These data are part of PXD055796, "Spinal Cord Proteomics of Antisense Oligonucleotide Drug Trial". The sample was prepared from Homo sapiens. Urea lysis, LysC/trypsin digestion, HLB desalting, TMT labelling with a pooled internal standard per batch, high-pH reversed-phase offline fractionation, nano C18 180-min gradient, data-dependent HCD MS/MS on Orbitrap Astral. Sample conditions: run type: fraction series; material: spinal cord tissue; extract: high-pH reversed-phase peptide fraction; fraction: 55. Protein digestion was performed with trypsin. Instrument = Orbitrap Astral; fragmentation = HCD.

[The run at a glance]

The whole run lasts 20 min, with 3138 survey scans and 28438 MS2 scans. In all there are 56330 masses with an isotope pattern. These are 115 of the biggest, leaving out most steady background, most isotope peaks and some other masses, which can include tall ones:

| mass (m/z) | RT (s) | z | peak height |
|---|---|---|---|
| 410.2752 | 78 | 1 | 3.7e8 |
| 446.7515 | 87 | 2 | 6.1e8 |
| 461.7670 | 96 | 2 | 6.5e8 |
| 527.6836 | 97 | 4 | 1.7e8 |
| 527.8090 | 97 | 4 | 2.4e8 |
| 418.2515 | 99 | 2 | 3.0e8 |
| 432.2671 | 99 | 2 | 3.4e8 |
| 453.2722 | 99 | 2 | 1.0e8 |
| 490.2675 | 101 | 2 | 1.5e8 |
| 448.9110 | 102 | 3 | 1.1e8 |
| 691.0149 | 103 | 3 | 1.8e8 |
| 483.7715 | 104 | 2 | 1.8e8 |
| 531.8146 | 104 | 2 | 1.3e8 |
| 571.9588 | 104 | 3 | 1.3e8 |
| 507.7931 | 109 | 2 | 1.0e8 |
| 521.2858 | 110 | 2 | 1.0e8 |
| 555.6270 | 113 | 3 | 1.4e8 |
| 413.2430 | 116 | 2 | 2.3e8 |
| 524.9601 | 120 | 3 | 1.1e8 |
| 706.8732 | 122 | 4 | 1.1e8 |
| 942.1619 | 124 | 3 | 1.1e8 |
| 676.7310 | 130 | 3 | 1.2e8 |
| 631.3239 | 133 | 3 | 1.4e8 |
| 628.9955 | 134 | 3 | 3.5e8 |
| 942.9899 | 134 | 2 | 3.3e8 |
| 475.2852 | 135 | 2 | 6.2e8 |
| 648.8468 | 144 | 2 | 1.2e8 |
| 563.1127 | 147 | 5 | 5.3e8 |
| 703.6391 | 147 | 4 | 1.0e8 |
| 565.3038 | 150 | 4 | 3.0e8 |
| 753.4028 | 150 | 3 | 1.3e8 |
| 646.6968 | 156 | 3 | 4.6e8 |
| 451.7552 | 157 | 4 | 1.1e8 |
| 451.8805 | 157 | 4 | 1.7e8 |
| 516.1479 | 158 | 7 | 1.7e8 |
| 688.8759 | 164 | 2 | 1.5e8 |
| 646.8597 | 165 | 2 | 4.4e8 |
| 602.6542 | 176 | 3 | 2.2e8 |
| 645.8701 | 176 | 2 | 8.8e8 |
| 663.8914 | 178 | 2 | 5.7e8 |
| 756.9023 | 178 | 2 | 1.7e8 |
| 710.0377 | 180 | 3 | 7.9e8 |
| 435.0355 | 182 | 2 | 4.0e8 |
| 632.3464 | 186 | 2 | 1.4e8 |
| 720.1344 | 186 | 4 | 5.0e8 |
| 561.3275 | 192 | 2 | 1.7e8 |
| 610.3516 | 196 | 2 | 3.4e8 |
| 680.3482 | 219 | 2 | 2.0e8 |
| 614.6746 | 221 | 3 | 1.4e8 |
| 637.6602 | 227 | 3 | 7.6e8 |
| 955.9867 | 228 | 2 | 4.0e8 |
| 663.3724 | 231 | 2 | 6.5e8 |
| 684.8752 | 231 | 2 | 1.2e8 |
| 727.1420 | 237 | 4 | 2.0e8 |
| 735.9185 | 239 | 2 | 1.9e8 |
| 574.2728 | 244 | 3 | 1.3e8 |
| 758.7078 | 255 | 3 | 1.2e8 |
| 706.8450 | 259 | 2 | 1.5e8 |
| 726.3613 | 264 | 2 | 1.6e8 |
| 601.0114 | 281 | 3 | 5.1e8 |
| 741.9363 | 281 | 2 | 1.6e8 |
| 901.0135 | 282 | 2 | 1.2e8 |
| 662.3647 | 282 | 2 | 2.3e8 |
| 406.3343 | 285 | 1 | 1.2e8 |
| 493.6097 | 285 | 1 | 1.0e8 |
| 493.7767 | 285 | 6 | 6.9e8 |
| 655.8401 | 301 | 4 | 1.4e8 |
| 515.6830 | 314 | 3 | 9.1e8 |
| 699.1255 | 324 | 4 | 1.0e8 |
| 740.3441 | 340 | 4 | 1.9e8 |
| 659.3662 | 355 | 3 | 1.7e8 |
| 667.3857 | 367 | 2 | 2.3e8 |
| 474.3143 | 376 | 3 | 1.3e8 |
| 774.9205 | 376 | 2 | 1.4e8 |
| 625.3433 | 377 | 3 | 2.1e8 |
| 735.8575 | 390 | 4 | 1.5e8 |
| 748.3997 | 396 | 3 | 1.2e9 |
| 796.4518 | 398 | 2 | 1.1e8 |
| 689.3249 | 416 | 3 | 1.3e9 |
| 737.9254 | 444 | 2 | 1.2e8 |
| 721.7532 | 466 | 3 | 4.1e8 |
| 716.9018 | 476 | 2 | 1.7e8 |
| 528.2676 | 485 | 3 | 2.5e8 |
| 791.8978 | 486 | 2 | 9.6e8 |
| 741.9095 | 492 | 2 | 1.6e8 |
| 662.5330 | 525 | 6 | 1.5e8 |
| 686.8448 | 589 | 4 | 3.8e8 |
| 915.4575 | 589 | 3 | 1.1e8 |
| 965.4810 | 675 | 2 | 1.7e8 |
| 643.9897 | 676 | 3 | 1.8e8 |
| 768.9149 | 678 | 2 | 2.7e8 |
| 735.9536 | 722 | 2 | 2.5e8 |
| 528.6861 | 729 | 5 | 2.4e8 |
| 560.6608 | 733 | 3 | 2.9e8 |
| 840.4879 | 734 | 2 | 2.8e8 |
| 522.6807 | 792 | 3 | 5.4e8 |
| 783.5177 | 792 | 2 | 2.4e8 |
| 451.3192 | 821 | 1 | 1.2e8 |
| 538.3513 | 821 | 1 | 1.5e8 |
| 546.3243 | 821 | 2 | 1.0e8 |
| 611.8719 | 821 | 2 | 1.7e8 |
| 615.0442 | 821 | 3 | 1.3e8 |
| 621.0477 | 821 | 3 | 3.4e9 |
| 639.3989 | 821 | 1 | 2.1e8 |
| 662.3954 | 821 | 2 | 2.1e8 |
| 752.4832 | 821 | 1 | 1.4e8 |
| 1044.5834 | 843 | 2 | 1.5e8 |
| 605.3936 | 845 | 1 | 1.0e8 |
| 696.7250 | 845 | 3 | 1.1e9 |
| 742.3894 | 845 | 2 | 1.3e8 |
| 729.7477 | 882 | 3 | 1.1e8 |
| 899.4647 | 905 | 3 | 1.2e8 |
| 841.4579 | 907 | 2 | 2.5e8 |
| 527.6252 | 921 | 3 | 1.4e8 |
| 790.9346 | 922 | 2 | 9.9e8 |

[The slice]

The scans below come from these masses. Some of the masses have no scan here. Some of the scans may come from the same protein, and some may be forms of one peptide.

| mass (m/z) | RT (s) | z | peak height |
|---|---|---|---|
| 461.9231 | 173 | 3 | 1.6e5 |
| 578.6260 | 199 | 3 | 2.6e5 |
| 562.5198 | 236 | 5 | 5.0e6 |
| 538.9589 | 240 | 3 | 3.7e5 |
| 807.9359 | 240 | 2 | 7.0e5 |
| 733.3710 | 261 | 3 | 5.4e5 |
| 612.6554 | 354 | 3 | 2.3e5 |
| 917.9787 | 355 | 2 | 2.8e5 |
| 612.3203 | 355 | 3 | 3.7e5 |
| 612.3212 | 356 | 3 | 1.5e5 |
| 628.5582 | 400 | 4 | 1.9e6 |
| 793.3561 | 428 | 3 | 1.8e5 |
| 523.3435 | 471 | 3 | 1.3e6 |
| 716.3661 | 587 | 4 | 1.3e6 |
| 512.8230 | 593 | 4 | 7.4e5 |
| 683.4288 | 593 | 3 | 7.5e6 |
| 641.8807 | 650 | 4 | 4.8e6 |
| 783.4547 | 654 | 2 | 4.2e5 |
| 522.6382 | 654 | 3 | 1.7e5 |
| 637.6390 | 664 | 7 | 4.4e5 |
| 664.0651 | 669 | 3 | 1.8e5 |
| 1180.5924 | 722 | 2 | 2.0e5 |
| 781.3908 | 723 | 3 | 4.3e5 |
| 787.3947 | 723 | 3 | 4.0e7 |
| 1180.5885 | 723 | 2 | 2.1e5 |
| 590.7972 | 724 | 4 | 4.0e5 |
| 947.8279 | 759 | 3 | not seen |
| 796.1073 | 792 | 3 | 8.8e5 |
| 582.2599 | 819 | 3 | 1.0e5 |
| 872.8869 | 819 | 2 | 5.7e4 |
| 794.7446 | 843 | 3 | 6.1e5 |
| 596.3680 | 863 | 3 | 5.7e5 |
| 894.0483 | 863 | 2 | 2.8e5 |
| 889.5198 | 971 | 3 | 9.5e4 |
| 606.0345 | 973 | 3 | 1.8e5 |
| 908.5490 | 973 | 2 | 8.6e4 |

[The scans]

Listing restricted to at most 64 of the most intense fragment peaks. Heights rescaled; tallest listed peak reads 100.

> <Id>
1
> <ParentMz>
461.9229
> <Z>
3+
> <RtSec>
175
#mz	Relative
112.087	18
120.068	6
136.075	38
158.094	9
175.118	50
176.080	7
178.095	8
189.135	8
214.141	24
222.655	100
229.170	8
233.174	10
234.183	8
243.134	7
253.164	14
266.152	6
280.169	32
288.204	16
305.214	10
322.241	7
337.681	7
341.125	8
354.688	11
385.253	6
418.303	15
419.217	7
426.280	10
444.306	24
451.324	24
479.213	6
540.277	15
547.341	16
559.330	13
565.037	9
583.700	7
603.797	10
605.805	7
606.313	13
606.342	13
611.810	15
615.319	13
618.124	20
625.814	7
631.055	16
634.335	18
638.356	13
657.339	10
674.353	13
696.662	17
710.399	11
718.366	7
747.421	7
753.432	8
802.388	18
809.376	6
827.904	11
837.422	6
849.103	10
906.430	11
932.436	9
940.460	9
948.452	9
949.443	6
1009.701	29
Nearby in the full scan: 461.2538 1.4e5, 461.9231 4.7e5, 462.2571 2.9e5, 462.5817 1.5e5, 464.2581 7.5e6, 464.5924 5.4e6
Peak annotations:
mz,ion
112.087,imm. R-17
136.075,imm. Y
158.094,y1-17
175.118,y1
214.141,y3-17^2
222.655,y3^2
280.169,y4^2
305.214,intact tag
337.681,y5^2
418.303,b1
419.217,y6^2
444.306,y3
547.341,b2
559.330,y4
657.339,y5-17
674.353,y5
710.399,b3
837.422,y6
940.460,b5
948.452,y7-18
949.443,y7-17
Candidate peptides: {"(+304.21)-LEYDDLRR": "confident"}
Source protein: Desmoplakin (DSP, P15924)

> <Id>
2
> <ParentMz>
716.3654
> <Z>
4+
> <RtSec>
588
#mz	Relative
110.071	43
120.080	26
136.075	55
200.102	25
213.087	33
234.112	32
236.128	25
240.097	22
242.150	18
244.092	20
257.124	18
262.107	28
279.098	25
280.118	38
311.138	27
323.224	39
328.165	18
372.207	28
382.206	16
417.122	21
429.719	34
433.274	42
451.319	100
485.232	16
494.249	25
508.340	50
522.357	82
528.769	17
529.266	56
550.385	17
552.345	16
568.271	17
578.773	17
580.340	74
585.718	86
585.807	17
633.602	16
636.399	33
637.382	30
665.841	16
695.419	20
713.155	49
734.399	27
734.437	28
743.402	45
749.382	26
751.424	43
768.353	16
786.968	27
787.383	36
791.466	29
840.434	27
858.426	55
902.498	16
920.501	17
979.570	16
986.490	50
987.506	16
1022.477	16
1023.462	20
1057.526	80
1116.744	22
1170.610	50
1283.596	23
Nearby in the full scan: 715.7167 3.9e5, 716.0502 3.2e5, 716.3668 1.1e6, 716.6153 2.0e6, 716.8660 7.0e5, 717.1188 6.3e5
Peak annotations:
mz,ion
120.080,imm. F
136.075,imm. Y
417.122,internal DDDA
433.274,b1
451.319,y1
522.357,y2
552.345,a2
580.340,b2
637.382,y3
734.399,y4-17
743.402,b3
751.424,y4
858.426,b4
986.490,b5
1057.526,b6
1170.610,b7
Candidate peptides: {"(+304.21)-QFYDQALQQAVVDDDANN(+0.98)AK(+304.21)": "leaning", "(+304.21)-QFYDQALQQAVVDDDAN(+0.98)NAK(+304.21)": "doubtful"}
Source protein: CD81 antigen (CD81, P60033)

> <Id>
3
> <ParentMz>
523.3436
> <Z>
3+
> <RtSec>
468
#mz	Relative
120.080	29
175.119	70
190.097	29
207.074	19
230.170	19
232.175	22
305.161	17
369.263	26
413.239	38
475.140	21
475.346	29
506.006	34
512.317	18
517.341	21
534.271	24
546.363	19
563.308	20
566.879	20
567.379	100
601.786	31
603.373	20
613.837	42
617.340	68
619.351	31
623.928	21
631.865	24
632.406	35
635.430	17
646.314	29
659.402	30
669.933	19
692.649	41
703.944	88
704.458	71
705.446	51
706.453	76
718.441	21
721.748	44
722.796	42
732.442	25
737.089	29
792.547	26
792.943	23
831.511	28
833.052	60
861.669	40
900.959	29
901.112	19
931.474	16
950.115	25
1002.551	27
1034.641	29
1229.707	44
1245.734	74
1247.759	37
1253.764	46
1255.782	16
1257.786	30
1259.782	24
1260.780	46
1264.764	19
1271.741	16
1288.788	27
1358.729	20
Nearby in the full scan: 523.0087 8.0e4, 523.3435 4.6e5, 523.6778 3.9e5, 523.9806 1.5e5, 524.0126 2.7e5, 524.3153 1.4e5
Peak annotations:
mz,ion
120.080,imm. F
175.119,y1
305.161,y2-17
369.263,b1^2
475.346,b3^2
517.341,parent-18^3
567.379,b5^2
619.351,y5
623.928,b6^2
732.442,y6
831.511,y7
Candidate peptides: {"(+304.21)-K(+304.21)VIPSLFR": "confident"}
Source protein: Inactive ubiquitin thioesterase OTULINL (OTULINL, Q9NUU6)

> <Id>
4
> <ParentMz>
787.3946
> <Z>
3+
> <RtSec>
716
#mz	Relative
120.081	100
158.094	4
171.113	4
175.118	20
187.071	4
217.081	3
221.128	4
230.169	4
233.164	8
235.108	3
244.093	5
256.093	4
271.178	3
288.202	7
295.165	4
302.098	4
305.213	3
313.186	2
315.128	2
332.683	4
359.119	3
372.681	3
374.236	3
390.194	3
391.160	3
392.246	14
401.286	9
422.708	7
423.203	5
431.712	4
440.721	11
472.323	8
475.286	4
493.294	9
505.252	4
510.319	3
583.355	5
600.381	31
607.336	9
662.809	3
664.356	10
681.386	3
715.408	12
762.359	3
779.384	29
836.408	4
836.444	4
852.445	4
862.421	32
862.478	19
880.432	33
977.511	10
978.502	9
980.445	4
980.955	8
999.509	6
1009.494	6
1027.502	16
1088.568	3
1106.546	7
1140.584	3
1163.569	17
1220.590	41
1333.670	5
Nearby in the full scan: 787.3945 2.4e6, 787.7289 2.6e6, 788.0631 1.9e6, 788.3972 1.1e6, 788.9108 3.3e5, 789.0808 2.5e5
Peak annotations:
mz,ion
120.081,imm. F
158.094,y1-17
171.113,internal LG
175.118,y1
187.071,internal GE
217.081,internal DT
244.093,internal DQ
271.178,y2-17
288.202,y2
302.098,internal GED
305.213,intact tag
313.186,internal QAL
315.128,internal DQA
359.119,internal GGED
391.160,internal FDQ
392.246,b1
401.286,y3
472.323,y4
475.286,b2-18
493.294,b2
583.355,y5-17
600.381,y5
607.336,b3
664.356,b4
715.408,y6
762.359,b5-17
779.384,b5
862.421,b6-18
862.478,y7
880.432,b6
977.511,y8
999.509,a7
1009.494,b7-18
1027.502,b7
1106.546,y9
1140.584,b8
1163.569,y10
1220.590,y11
1333.670,y12
Candidate peptides: {"(+304.21)-STNGDTFLGGEDFDQALLR": "confident"}
Source protein: Stress-70 protein, mitochondrial (HSPA9, P38646)

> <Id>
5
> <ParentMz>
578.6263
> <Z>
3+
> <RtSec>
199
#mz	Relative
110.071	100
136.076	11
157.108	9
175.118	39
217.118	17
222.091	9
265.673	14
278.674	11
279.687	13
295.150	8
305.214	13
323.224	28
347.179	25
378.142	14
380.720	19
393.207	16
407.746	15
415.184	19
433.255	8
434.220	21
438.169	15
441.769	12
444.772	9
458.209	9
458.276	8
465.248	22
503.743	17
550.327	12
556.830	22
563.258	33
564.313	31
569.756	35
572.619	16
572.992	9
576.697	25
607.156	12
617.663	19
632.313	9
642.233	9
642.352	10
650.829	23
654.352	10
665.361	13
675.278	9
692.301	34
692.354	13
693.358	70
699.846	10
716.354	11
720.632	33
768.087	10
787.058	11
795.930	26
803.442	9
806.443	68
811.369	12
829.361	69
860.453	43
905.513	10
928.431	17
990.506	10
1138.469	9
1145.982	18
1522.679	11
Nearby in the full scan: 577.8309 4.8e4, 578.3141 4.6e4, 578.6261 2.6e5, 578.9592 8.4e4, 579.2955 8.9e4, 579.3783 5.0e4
Peak annotations:
mz,ion
110.071,imm. H
157.108,y1-18
175.118,y1
305.214,intact tag
415.184,y6^2
434.220,y3
465.248,b1
563.258,y4
564.313,b2
572.619,parent-18^3
650.829,b8^2
665.361,a3
675.278,y5-17
692.301,y5
693.358,b3
716.354,b9^2
806.443,b4
829.361,y6
905.513,b5
928.431,y7
Candidate peptides: {"(+304.21)-C(+57.02)VELVHEEMQR": "confident"}
Source protein: Dynamin-1-like protein (DNM1L, O00429)

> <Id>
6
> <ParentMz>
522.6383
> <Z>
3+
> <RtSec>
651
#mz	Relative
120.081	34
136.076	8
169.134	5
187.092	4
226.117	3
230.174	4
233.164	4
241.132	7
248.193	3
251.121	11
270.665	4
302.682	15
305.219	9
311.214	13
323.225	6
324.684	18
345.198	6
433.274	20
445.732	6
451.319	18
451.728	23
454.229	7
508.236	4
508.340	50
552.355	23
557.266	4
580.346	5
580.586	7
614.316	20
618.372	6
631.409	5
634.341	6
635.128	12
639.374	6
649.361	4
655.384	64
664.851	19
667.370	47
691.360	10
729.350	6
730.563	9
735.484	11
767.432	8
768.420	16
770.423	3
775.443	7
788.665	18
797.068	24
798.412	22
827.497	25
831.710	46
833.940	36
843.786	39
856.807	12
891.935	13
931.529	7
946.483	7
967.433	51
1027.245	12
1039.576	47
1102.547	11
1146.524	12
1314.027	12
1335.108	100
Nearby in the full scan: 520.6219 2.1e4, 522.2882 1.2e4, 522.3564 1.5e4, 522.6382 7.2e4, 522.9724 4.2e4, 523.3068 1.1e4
Peak annotations:
mz,ion
120.081,imm. F
311.214,y3^2
433.274,b1
451.319,y1
508.340,y2
552.355,a2
580.346,b2
639.374,a3
649.361,b3-18
667.370,b3
798.412,b4
Candidate peptides: {"(+304.21)-QFSMFLGK(+304.21)": "confident"}
Source protein: Glutathione S-transferase Mu 3 (GSTM3, P21266)

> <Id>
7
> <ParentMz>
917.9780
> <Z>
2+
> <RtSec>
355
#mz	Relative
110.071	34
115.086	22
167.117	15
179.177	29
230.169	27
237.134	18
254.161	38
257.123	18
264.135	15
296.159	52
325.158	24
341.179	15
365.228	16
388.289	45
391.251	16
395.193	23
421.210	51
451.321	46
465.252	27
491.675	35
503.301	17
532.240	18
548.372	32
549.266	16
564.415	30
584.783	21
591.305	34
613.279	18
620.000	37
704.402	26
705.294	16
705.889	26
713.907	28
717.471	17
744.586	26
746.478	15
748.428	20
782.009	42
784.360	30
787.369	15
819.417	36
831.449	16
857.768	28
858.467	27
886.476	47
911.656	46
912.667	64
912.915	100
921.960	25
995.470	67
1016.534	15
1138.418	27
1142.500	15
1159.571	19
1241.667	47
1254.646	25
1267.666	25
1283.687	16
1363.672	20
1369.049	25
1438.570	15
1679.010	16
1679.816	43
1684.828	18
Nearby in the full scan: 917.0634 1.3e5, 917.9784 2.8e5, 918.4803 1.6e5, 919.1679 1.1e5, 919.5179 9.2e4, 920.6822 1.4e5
Peak annotations:
mz,ion
451.321,y1
564.415,y2
591.305,b3
704.402,b4
819.417,b5
1016.534,y5
1142.500,b7
Candidate peptides: {"(+304.21)-NGDIDYC(+57.02)ELK(+304.21)": "fairly confident"}
Source protein: Neurexin-3 (NRXN3, Q9Y4C0)

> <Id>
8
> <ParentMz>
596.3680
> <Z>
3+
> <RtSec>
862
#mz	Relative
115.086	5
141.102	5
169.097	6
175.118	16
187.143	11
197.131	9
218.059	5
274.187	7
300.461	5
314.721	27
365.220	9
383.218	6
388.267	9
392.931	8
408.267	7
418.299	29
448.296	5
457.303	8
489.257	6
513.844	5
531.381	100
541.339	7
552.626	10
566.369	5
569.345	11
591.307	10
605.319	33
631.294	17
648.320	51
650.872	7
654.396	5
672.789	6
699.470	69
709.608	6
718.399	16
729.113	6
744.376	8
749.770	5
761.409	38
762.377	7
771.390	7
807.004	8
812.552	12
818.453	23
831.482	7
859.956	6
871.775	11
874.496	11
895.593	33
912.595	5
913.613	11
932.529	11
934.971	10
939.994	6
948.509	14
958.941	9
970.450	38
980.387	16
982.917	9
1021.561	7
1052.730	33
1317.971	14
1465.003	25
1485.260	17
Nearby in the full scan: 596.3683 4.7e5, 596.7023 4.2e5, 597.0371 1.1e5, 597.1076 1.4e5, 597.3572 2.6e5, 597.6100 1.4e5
Peak annotations:
mz,ion
141.102,internal PA-28
169.097,internal PA
175.118,y1
218.059,internal GC(+57.02)
274.187,y2
418.299,b1
531.381,b2
591.307,y4
631.294,y5-17
648.320,y5
699.470,b4
744.376,y6-17
761.409,y6
807.004,b12^2
812.552,b5
874.496,y7
895.593,b6-18
913.613,b6
Candidate peptides: {"(+304.21)-LLPAITILGC(+57.02)R(+0.98)VR": "fairly confident"}
Source protein: Mannose-1-phosphate guanylyltransferase regulatory subunit alpha (GMPPA, Q96IJ6)

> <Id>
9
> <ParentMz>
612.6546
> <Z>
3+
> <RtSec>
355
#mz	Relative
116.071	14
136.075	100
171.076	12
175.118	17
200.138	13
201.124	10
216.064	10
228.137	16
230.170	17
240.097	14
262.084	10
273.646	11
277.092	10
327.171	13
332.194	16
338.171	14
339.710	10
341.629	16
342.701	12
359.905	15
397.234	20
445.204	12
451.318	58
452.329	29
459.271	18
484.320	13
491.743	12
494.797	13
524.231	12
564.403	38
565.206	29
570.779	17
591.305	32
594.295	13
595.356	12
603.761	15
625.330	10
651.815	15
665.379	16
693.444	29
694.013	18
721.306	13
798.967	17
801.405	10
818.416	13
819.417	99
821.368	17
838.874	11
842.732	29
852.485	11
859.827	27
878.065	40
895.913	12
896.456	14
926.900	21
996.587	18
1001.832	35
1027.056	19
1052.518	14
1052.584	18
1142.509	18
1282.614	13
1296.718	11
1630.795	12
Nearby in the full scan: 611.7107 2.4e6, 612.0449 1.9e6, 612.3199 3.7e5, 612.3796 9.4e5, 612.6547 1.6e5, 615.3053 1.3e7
Peak annotations:
mz,ion
136.075,imm. Y
451.318,y1
564.403,y2
591.305,b3
693.444,y3
801.405,b5-18
819.417,b5
1142.509,b7
Candidate peptides: {"(+304.21)-NGDIDYC(+57.02)ELK(+304.21) at M+1": "confident"}
Source protein: Neurexin-3 (NRXN3, Q9Y4C0)

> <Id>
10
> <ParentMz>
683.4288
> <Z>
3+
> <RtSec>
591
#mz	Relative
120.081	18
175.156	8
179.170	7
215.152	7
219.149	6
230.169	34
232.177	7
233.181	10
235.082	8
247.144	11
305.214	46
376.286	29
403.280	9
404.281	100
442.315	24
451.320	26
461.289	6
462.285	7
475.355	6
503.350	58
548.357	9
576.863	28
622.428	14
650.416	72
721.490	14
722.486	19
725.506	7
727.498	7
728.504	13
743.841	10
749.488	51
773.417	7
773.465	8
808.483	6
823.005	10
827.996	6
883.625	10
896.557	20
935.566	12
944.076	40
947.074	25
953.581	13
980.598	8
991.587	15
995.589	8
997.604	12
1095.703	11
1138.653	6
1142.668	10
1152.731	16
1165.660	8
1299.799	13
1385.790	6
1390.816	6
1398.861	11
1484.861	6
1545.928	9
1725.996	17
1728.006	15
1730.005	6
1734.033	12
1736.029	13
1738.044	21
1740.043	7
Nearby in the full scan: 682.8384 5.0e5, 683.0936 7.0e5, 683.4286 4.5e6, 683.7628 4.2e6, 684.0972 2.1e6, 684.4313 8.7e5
Peak annotations:
mz,ion
120.081,imm. F
219.149,internal VF-28
247.144,internal VF
305.214,intact tag
376.286,a1
404.281,b1
442.315,y2^2
451.320,y1
475.355,a2
503.350,b2
548.357,y4^2
576.863,y5^2
622.428,a3
650.416,b3
721.490,a4
749.488,b4
773.465,y8^2
823.005,y9^2
883.625,y2
896.557,b5
935.566,b6-18
953.581,b6
1095.703,y4
1152.731,y5
1165.660,b8
1299.799,y6
1398.861,y7
1545.928,y8
Candidate peptides: {"(+304.21)-VVFVFGPDK(+304.21)K(+304.21)": "confident"}
Source protein: Peroxiredoxin-6 (PRDX6, P30041)

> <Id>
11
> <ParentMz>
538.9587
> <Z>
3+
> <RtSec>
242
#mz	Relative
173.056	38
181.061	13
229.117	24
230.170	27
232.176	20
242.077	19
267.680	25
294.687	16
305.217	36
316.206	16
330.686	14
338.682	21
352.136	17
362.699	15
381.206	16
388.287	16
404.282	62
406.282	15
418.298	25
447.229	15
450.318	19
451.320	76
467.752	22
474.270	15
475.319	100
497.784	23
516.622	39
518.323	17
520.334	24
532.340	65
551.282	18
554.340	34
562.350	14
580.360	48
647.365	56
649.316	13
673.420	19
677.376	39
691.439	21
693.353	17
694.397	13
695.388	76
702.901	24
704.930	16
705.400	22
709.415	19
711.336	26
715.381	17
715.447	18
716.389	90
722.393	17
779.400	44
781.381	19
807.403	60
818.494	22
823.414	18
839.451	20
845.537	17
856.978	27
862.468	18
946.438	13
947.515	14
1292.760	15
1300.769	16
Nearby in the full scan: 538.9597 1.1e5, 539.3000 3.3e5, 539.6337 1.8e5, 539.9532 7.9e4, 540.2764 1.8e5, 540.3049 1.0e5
Peak annotations:
mz,ion
305.217,intact tag
404.282,b1
451.320,y1
475.319,b2
532.340,b3
562.350,y2-18
580.360,y2
647.365,b4
677.376,y3-18
695.388,y3
779.400,a5
807.403,b5
Candidate peptides: {"(+304.21)-VAGDC(+57.02)LDEK(+304.21)": "confident"}
Source protein: Leucine-rich repeat-containing protein 59 (LRRC59, Q96AG4)

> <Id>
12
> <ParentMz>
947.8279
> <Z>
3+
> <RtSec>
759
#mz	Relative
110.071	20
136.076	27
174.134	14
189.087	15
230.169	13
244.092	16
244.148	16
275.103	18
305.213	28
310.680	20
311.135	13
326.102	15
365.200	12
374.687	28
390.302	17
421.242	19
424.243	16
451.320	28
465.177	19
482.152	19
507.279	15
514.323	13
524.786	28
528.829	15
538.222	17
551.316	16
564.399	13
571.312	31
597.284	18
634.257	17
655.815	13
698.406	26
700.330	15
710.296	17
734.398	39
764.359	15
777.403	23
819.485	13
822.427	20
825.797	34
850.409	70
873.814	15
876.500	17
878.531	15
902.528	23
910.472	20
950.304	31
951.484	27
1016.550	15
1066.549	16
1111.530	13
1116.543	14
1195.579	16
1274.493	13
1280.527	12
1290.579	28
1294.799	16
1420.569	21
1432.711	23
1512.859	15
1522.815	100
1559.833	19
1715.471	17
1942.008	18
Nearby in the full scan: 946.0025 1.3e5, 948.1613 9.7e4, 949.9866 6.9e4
Peak annotations:
mz,ion
305.213,intact tag
451.320,y1
507.279,b2
564.399,y2
734.398,b4
Candidate peptides: {"(+304.21)-DSLNIVMDQGDTPTLEEDLK(+304.21)": "tentative"}
Source protein: Triacylglycerol hydrolase DDHD2 (DDHD2, O94830), if the peptide is right

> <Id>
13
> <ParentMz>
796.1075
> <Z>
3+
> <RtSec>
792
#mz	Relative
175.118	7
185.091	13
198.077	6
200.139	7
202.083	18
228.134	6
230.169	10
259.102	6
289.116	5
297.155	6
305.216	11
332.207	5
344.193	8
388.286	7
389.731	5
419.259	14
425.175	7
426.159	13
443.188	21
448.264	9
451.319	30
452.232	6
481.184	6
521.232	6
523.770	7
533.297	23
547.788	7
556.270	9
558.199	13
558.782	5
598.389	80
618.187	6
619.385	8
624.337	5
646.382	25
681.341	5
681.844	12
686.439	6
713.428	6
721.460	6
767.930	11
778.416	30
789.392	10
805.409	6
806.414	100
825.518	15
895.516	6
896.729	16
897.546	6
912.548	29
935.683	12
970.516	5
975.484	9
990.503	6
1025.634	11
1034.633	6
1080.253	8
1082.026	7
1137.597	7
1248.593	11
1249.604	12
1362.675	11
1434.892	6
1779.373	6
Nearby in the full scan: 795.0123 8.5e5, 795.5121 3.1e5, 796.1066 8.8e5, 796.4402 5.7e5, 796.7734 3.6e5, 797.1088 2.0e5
Peak annotations:
mz,ion
185.091,internal PS
200.139,internal NL-28
202.083,internal SN
228.134,internal NL
259.102,internal GSN
305.216,intact tag
419.259,b1
443.188,internal PSGSN
448.264,y5-17^2
451.319,y1
533.297,b2
556.270,internal PSGSNI
598.389,y2
646.382,b3
778.416,a4
789.392,b4-17
806.414,b4
825.518,y4
895.516,y5-17
912.548,y5
990.503,b6
1025.634,y6
1248.593,b9
1249.604,b9 iso1
Candidate peptides: {"(+304.21)-NNLC(+57.02)PSGSNIISNLFK(+304.21)": "confident"}
Source protein: CD81 antigen (CD81, P60033)

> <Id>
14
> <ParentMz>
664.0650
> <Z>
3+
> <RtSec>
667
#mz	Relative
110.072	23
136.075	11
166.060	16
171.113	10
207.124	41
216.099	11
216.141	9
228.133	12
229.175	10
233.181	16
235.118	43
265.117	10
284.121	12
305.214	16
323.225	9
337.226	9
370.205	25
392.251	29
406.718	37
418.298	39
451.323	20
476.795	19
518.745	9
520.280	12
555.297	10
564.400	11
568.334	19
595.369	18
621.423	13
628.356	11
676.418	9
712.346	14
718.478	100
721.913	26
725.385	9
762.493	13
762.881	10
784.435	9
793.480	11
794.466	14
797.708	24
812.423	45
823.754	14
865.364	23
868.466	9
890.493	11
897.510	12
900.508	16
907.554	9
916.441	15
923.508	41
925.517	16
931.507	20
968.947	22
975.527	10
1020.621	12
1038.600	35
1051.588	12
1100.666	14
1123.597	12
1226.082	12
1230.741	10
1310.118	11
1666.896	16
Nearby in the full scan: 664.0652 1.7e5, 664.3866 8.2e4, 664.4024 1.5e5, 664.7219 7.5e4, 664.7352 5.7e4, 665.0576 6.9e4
Peak annotations:
mz,ion
110.072,imm. H
305.214,intact tag
418.298,b1
451.323,y1
476.795,y6^2
564.400,y2
621.423,y3
718.478,y4
784.435,a4
812.423,b4
925.517,b5
1038.600,b6
Candidate peptides: {"(+304.21)-ISC(+57.02)FLLPHPGLK(+304.21)": "confident"}
Source protein: Atlastin-1 (ATL1, Q8WXF7)

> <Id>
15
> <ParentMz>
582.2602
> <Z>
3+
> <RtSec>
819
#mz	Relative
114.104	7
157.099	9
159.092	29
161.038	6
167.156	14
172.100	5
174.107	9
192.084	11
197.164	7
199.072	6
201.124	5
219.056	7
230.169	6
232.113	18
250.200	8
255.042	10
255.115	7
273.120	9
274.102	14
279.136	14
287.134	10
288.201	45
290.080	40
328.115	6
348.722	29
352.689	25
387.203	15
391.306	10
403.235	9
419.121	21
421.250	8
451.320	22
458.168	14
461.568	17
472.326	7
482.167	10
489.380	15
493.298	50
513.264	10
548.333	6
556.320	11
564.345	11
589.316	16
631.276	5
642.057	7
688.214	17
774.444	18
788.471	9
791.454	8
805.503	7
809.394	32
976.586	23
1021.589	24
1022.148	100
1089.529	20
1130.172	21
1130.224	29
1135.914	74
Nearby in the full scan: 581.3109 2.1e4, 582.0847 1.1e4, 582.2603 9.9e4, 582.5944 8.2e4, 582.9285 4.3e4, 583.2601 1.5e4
Peak annotations:
mz,ion
159.092,imm. W
288.201,y2
290.080,b2
403.235,y3
419.121,b3
589.316,y4
809.394,y6
Candidate peptides: {"(+42.01)-SC(+57.02)ESSMVLGYWDIR": "fairly confident"}
Source protein: Glutathione S-transferase Mu 3 (GSTM3, P21266)

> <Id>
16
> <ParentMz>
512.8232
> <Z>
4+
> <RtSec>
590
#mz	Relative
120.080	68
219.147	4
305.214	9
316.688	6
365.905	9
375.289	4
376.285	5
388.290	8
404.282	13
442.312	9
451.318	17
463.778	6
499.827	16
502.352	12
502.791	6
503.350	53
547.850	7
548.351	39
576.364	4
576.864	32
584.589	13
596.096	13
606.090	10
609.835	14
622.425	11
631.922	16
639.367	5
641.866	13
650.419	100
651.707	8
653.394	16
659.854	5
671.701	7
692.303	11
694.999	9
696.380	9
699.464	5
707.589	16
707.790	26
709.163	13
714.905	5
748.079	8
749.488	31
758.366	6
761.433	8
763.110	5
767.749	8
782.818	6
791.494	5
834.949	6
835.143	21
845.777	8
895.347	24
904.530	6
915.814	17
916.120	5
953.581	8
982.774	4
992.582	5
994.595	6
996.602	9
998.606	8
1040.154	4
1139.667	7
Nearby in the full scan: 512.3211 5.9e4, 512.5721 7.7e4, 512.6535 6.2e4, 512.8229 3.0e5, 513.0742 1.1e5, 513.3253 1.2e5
The same neutral mass as scan 10, at another charge and at about the same time. Shared peaks include scan 10's b2, b3, b4, b6, y1, y2^2, y4^2 and y5^2.
Peak annotations:
mz,ion
120.080,imm. F
305.214,intact tag
365.905,y4^3
376.285,a1
404.282,b1
442.312,y2^2
451.318,y1
499.827,y3^2
503.350,b2
548.351,y4^2
576.864,y5^2
622.425,a3
650.419,b3
749.488,b4
953.581,b6
Candidate peptides: {"(+304.21)-VVFVFGPDK(+304.21)K(+304.21)": "confident"}
Source protein: Peroxiredoxin-6 (PRDX6, P30041)

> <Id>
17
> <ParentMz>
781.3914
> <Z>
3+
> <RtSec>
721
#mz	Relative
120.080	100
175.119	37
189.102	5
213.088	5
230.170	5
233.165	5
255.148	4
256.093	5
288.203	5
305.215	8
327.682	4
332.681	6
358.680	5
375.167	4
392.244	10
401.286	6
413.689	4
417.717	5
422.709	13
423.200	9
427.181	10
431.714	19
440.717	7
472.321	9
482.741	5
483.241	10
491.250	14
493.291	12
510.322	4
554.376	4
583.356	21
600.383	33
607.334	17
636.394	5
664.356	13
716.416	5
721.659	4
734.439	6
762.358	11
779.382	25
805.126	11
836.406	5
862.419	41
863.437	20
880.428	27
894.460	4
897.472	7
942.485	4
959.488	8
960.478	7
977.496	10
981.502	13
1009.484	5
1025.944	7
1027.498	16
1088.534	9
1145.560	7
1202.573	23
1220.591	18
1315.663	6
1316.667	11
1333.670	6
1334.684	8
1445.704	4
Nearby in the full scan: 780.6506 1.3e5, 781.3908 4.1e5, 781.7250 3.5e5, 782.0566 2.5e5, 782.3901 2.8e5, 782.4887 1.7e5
Relative to scan 4, this peptide measures about 18.01 Da lighter. Shared peaks include that scan's b6, b7, y1, y2, y3, y4, y5 and y8. Shifted by that mass: that scan's y9 to 1088.534, y10 to 1145.560, y11 to 1202.573, y12 to 1315.663.
Peak annotations:
mz,ion
120.080,imm. F
175.119,y1
288.203,y2
305.215,intact tag
392.244,b1
401.286,y3
472.321,y4
493.291,b2
583.356,y5-17
600.383,y5
607.334,b3
664.356,b4
762.358,b5-17
779.382,b5
862.419,b6-18
880.428,b6
959.488,y8-18
960.478,y8-17
977.496,y8
1009.484,b7-18
1027.498,b7
1088.534,y9
1145.560,y10
1202.573,y11
1315.663,y12
1445.704,y13-17
Candidate peptides: {"(+304.21)-STNGDTFLGGE(-18.01)DFDQALLR": "tentative", "(+304.21)-STNGDTFLGGED(-18.01)FDQALLR": "doubtful", "(+304.21)-STNGDTFLGGEDFD(-18.01)QALLR": "doubtful"}
Source protein: Stress-70 protein, mitochondrial (HSPA9, P38646)

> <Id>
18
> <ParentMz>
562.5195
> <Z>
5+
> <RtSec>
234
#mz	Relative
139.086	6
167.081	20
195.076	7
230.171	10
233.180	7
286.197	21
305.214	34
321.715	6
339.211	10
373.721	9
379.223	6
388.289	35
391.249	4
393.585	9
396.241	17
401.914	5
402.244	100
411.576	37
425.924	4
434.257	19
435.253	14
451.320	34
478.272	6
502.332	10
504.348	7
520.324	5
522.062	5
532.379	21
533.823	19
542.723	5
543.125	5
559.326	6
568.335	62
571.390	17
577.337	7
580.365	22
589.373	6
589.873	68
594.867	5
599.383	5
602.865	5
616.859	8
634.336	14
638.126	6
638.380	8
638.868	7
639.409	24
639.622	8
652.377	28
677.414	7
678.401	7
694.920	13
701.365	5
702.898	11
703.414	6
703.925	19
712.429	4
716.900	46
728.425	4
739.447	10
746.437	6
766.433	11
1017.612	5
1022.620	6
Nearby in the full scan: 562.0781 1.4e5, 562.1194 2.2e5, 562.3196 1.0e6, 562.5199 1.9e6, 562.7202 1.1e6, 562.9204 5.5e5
Peak annotations: none
Candidate peptides: none found

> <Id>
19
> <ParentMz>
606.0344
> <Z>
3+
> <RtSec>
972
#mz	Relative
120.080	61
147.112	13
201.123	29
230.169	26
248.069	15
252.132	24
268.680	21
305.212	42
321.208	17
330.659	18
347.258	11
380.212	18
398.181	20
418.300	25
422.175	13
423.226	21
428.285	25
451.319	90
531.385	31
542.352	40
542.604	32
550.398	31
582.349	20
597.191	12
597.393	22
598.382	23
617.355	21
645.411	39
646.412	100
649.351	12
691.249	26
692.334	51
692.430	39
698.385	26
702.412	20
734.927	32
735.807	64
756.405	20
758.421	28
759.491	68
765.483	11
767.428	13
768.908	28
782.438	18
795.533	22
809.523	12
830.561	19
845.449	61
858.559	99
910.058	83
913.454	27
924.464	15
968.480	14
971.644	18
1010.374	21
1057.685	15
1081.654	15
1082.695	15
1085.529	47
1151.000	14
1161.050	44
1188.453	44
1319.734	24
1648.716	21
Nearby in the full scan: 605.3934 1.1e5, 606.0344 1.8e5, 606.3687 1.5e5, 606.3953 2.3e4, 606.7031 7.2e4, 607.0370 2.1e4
Peak annotations:
mz,ion
120.080,imm. F
305.212,intact tag
418.300,b1
423.226,y4^2
451.319,y1
531.385,b2
598.382,y2
646.412,b3
758.421,y3
759.491,b4
830.561,a5
845.449,y4
858.559,b5
971.644,b6
Candidate peptides: {"(+304.21)-ILDLVISC(+57.02)FK(+304.21)": "confident"}
Source protein: Histidine--tRNA ligase, mitochondrial (HARS2, P49590)

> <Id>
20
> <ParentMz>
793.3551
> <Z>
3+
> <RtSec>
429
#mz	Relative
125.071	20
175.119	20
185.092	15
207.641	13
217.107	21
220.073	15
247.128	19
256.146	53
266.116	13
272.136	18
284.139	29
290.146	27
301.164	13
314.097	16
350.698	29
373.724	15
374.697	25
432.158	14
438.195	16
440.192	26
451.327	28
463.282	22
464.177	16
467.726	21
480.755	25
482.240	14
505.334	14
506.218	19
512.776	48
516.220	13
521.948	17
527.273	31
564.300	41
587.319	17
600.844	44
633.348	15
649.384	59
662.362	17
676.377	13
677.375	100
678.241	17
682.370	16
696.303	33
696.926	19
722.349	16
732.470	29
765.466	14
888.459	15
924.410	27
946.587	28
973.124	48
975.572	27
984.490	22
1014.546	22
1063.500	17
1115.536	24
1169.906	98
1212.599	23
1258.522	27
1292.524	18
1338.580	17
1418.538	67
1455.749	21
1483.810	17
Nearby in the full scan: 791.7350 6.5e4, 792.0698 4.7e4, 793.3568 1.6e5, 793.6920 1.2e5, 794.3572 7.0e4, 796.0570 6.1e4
Peak annotations:
mz,ion
175.119,y1
272.136,y2-18
290.146,y2
506.218,y4
564.300,b3
649.384,a4
677.375,b4
1258.522,y11
1418.538,y12
Candidate peptides: {"(+304.21)-SDGLPWC(+57.02)STTANYDTDDR": "fairly confident"}
Source protein: Matrix metalloproteinase-9 (MMP9, P14780)

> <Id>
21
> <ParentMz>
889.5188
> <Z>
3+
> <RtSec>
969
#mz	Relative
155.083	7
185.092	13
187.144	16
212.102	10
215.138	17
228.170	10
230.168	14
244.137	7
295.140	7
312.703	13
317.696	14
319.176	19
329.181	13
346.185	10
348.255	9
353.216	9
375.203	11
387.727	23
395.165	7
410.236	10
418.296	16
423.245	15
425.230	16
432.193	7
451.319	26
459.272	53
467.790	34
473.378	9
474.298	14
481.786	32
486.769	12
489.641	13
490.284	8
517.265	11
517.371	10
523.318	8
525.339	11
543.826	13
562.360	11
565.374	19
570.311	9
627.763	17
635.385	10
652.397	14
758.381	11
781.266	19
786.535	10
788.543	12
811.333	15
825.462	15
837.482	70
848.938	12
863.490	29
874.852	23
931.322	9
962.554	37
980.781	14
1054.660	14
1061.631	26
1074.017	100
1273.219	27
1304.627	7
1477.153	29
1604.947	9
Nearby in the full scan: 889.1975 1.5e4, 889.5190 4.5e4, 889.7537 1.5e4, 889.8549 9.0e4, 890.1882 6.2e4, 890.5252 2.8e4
Peak annotations:
mz,ion
329.181,internal NLT
410.236,y5-18^2
418.296,b1
451.319,y1
565.374,b2
652.397,b3
837.482,y5
863.490,b5
962.554,b6
1061.631,b7
Candidate peptides: {"(+304.21)-IFSPNVVNLTLVDLPGMTK(+304.21)": "fairly confident"}
Source protein: Dynamin-1-like protein (DNM1L, O00429)

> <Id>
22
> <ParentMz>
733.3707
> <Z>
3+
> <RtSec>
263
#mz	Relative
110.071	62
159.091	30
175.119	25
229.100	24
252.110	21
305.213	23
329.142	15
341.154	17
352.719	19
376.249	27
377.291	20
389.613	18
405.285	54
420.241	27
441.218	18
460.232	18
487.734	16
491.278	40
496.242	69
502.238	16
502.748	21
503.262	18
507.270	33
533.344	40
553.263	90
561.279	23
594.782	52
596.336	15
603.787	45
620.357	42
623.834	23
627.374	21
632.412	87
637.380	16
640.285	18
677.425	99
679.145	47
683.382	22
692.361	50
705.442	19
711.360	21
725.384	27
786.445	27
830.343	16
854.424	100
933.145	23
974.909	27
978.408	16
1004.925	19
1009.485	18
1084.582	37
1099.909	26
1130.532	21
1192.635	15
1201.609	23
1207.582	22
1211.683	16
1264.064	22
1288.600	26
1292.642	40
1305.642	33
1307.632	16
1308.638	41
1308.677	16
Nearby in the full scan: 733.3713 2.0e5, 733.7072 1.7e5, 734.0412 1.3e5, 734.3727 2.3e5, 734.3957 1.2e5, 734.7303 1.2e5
Peak annotations:
mz,ion
110.071,imm. H
159.091,imm. W
305.213,intact tag
496.242,b6^2
553.263,b7^2
594.782,b8-18^2
596.336,b3
603.787,b8^2
677.425,y3
725.384,b4
854.424,b5
Candidate peptides: {"(+304.21)-GFSEEHNTWEPEK(+304.21)": "confident"}
Source protein: Chromobox protein homolog 5 (CBX5, P45973)

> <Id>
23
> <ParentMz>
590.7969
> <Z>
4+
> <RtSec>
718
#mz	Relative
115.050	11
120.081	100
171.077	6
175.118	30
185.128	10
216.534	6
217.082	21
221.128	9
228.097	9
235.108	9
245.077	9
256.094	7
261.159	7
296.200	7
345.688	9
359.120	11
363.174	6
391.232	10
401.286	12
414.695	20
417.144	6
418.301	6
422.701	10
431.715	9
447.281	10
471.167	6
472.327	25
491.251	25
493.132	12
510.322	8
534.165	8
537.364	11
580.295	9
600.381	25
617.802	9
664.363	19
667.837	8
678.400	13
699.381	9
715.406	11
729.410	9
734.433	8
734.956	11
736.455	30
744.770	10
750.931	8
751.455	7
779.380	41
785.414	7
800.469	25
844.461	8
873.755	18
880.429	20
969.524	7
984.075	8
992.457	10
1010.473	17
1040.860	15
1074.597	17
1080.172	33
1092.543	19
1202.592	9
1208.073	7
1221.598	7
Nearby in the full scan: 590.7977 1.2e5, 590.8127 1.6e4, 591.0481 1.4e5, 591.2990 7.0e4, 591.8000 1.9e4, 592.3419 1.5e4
Same neutral mass as scan 4, in a different charge state and at about the same time. Recurring here: scan 4's b4, b5, b6, y1, y3, y4, y5 and y6.
Peak annotations:
mz,ion
120.081,imm. F
175.118,y1
359.120,internal GGED
401.286,y3
472.327,y4
600.381,y5
664.363,b4
715.406,y6
779.380,b5
844.461,y7-18
880.429,b6
1010.473,b7-17
1202.592,y11-18
Candidate peptides: {"(+304.21)-STNGDTFLGGEDFDQALLR": "fairly confident"}
Source protein: Stress-70 protein, mitochondrial (HSPA9, P38646)

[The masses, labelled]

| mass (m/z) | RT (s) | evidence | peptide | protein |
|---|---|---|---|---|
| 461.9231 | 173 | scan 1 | (+304.21)-LEYDDLRR | DSP |
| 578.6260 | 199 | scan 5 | (+304.21)-C(+57.02)VELVHEEMQR | DNM1L |
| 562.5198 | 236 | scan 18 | unlabelled | - |
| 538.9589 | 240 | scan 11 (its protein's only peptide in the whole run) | (+304.21)-VAGDC(+57.02)LDEK(+304.21) | LRRC59 (rests on one peptide) |
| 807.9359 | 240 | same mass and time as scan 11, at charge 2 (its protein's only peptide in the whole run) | (+304.21)-VAGDC(+57.02)LDEK(+304.21) | LRRC59 (rests on one peptide) |
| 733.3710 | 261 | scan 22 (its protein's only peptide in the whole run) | (+304.21)-GFSEEHNTWEPEK(+304.21) | CBX5 (rests on one peptide) |
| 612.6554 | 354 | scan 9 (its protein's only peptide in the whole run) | (+304.21)-NGDIDYC(+57.02)ELK(+304.21) at M+1 | NRXN3 (rests on one peptide) |
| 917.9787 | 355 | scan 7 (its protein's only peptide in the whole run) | (+304.21)-NGDIDYC(+57.02)ELK(+304.21) | NRXN3 (rests on one peptide) |
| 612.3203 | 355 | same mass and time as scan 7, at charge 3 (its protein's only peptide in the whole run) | (+304.21)-NGDIDYC(+57.02)ELK(+304.21) | NRXN3 (rests on one peptide) |
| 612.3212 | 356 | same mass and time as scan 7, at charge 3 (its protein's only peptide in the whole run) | (+304.21)-NGDIDYC(+57.02)ELK(+304.21) | NRXN3 (rests on one peptide) |
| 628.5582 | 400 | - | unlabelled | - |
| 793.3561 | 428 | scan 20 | (+304.21)-SDGLPWC(+57.02)STTANYDTDDR | MMP9 |
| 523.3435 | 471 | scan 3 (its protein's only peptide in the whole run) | (+304.21)-K(+304.21)VIPSLFR | OTULINL (rests on one peptide) |
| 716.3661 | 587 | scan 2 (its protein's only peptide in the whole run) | (+304.21)-QFYDQALQQAVVDDDANN(+0.98)AK(+304.21) (site uncertain) | CD81 (rests on one peptide) |
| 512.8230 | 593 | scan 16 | (+304.21)-VVFVFGPDK(+304.21)K(+304.21) | PRDX6 |
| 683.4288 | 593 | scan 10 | (+304.21)-VVFVFGPDK(+304.21)K(+304.21) | PRDX6 |
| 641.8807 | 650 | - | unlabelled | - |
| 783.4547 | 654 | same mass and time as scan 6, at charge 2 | (+304.21)-QFSMFLGK(+304.21) | GSTM3 |
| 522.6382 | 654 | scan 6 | (+304.21)-QFSMFLGK(+304.21) | GSTM3 |
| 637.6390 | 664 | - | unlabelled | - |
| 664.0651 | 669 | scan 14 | (+304.21)-ISC(+57.02)FLLPHPGLK(+304.21) | ATL1 |
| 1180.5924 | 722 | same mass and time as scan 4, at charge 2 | (+304.21)-STNGDTFLGGEDFDQALLR | HSPA9 |
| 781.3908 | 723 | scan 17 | (+304.21)-STNGDTFLGGE(-18.01)DFDQALLR (site uncertain) | HSPA9 |
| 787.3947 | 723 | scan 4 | (+304.21)-STNGDTFLGGEDFDQALLR | HSPA9 |
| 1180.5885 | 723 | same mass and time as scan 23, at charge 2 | (+304.21)-STNGDTFLGGEDFDQALLR | HSPA9 |
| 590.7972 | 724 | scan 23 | (+304.21)-STNGDTFLGGEDFDQALLR | HSPA9 |
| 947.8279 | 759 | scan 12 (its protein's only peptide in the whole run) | (+304.21)-DSLNIVMDQGDTPTLEEDLK(+304.21) (uncertain) | DDHD2, if the peptide is right (rests on one peptide) |
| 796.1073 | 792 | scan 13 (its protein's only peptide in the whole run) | (+304.21)-NNLC(+57.02)PSGSNIISNLFK(+304.21) | CD81 (rests on one peptide) |
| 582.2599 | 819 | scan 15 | (+42.01)-SC(+57.02)ESSMVLGYWDIR | GSTM3 |
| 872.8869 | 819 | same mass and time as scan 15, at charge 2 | (+42.01)-SC(+57.02)ESSMVLGYWDIR | GSTM3 |
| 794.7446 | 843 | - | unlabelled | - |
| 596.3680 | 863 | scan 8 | (+304.21)-LLPAITILGC(+57.02)R(+0.98)VR | GMPPA |
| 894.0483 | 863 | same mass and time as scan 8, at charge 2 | (+304.21)-LLPAITILGC(+57.02)R(+0.98)VR | GMPPA |
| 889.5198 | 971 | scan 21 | (+304.21)-IFSPNVVNLTLVDLPGMTK(+304.21) | DNM1L |
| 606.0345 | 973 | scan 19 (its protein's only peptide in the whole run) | (+304.21)-ILDLVISC(+57.02)FK(+304.21) | HARS2 (rests on one peptide) |
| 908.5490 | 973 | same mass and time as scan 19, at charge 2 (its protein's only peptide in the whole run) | (+304.21)-ILDLVISC(+57.02)FK(+304.21) | HARS2 (rests on one peptide) |

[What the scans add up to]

- Scans 2 and 13: 2 peptides of CD81 antigen (CD81, P60033). These scans cover residues 125-144 and 172-187 of its 236 residues.
- Scans 5 and 21: 2 peptides of Dynamin-1-like protein (DNM1L, O00429). These scans cover residues 134-152 and 431-441 of its 736 residues.
- Scans 6 and 15: 2 peptides of Glutathione S-transferase Mu 3 (GSTM3, P21266). These scans cover residues 2-15 and 141-148 of its 225 residues.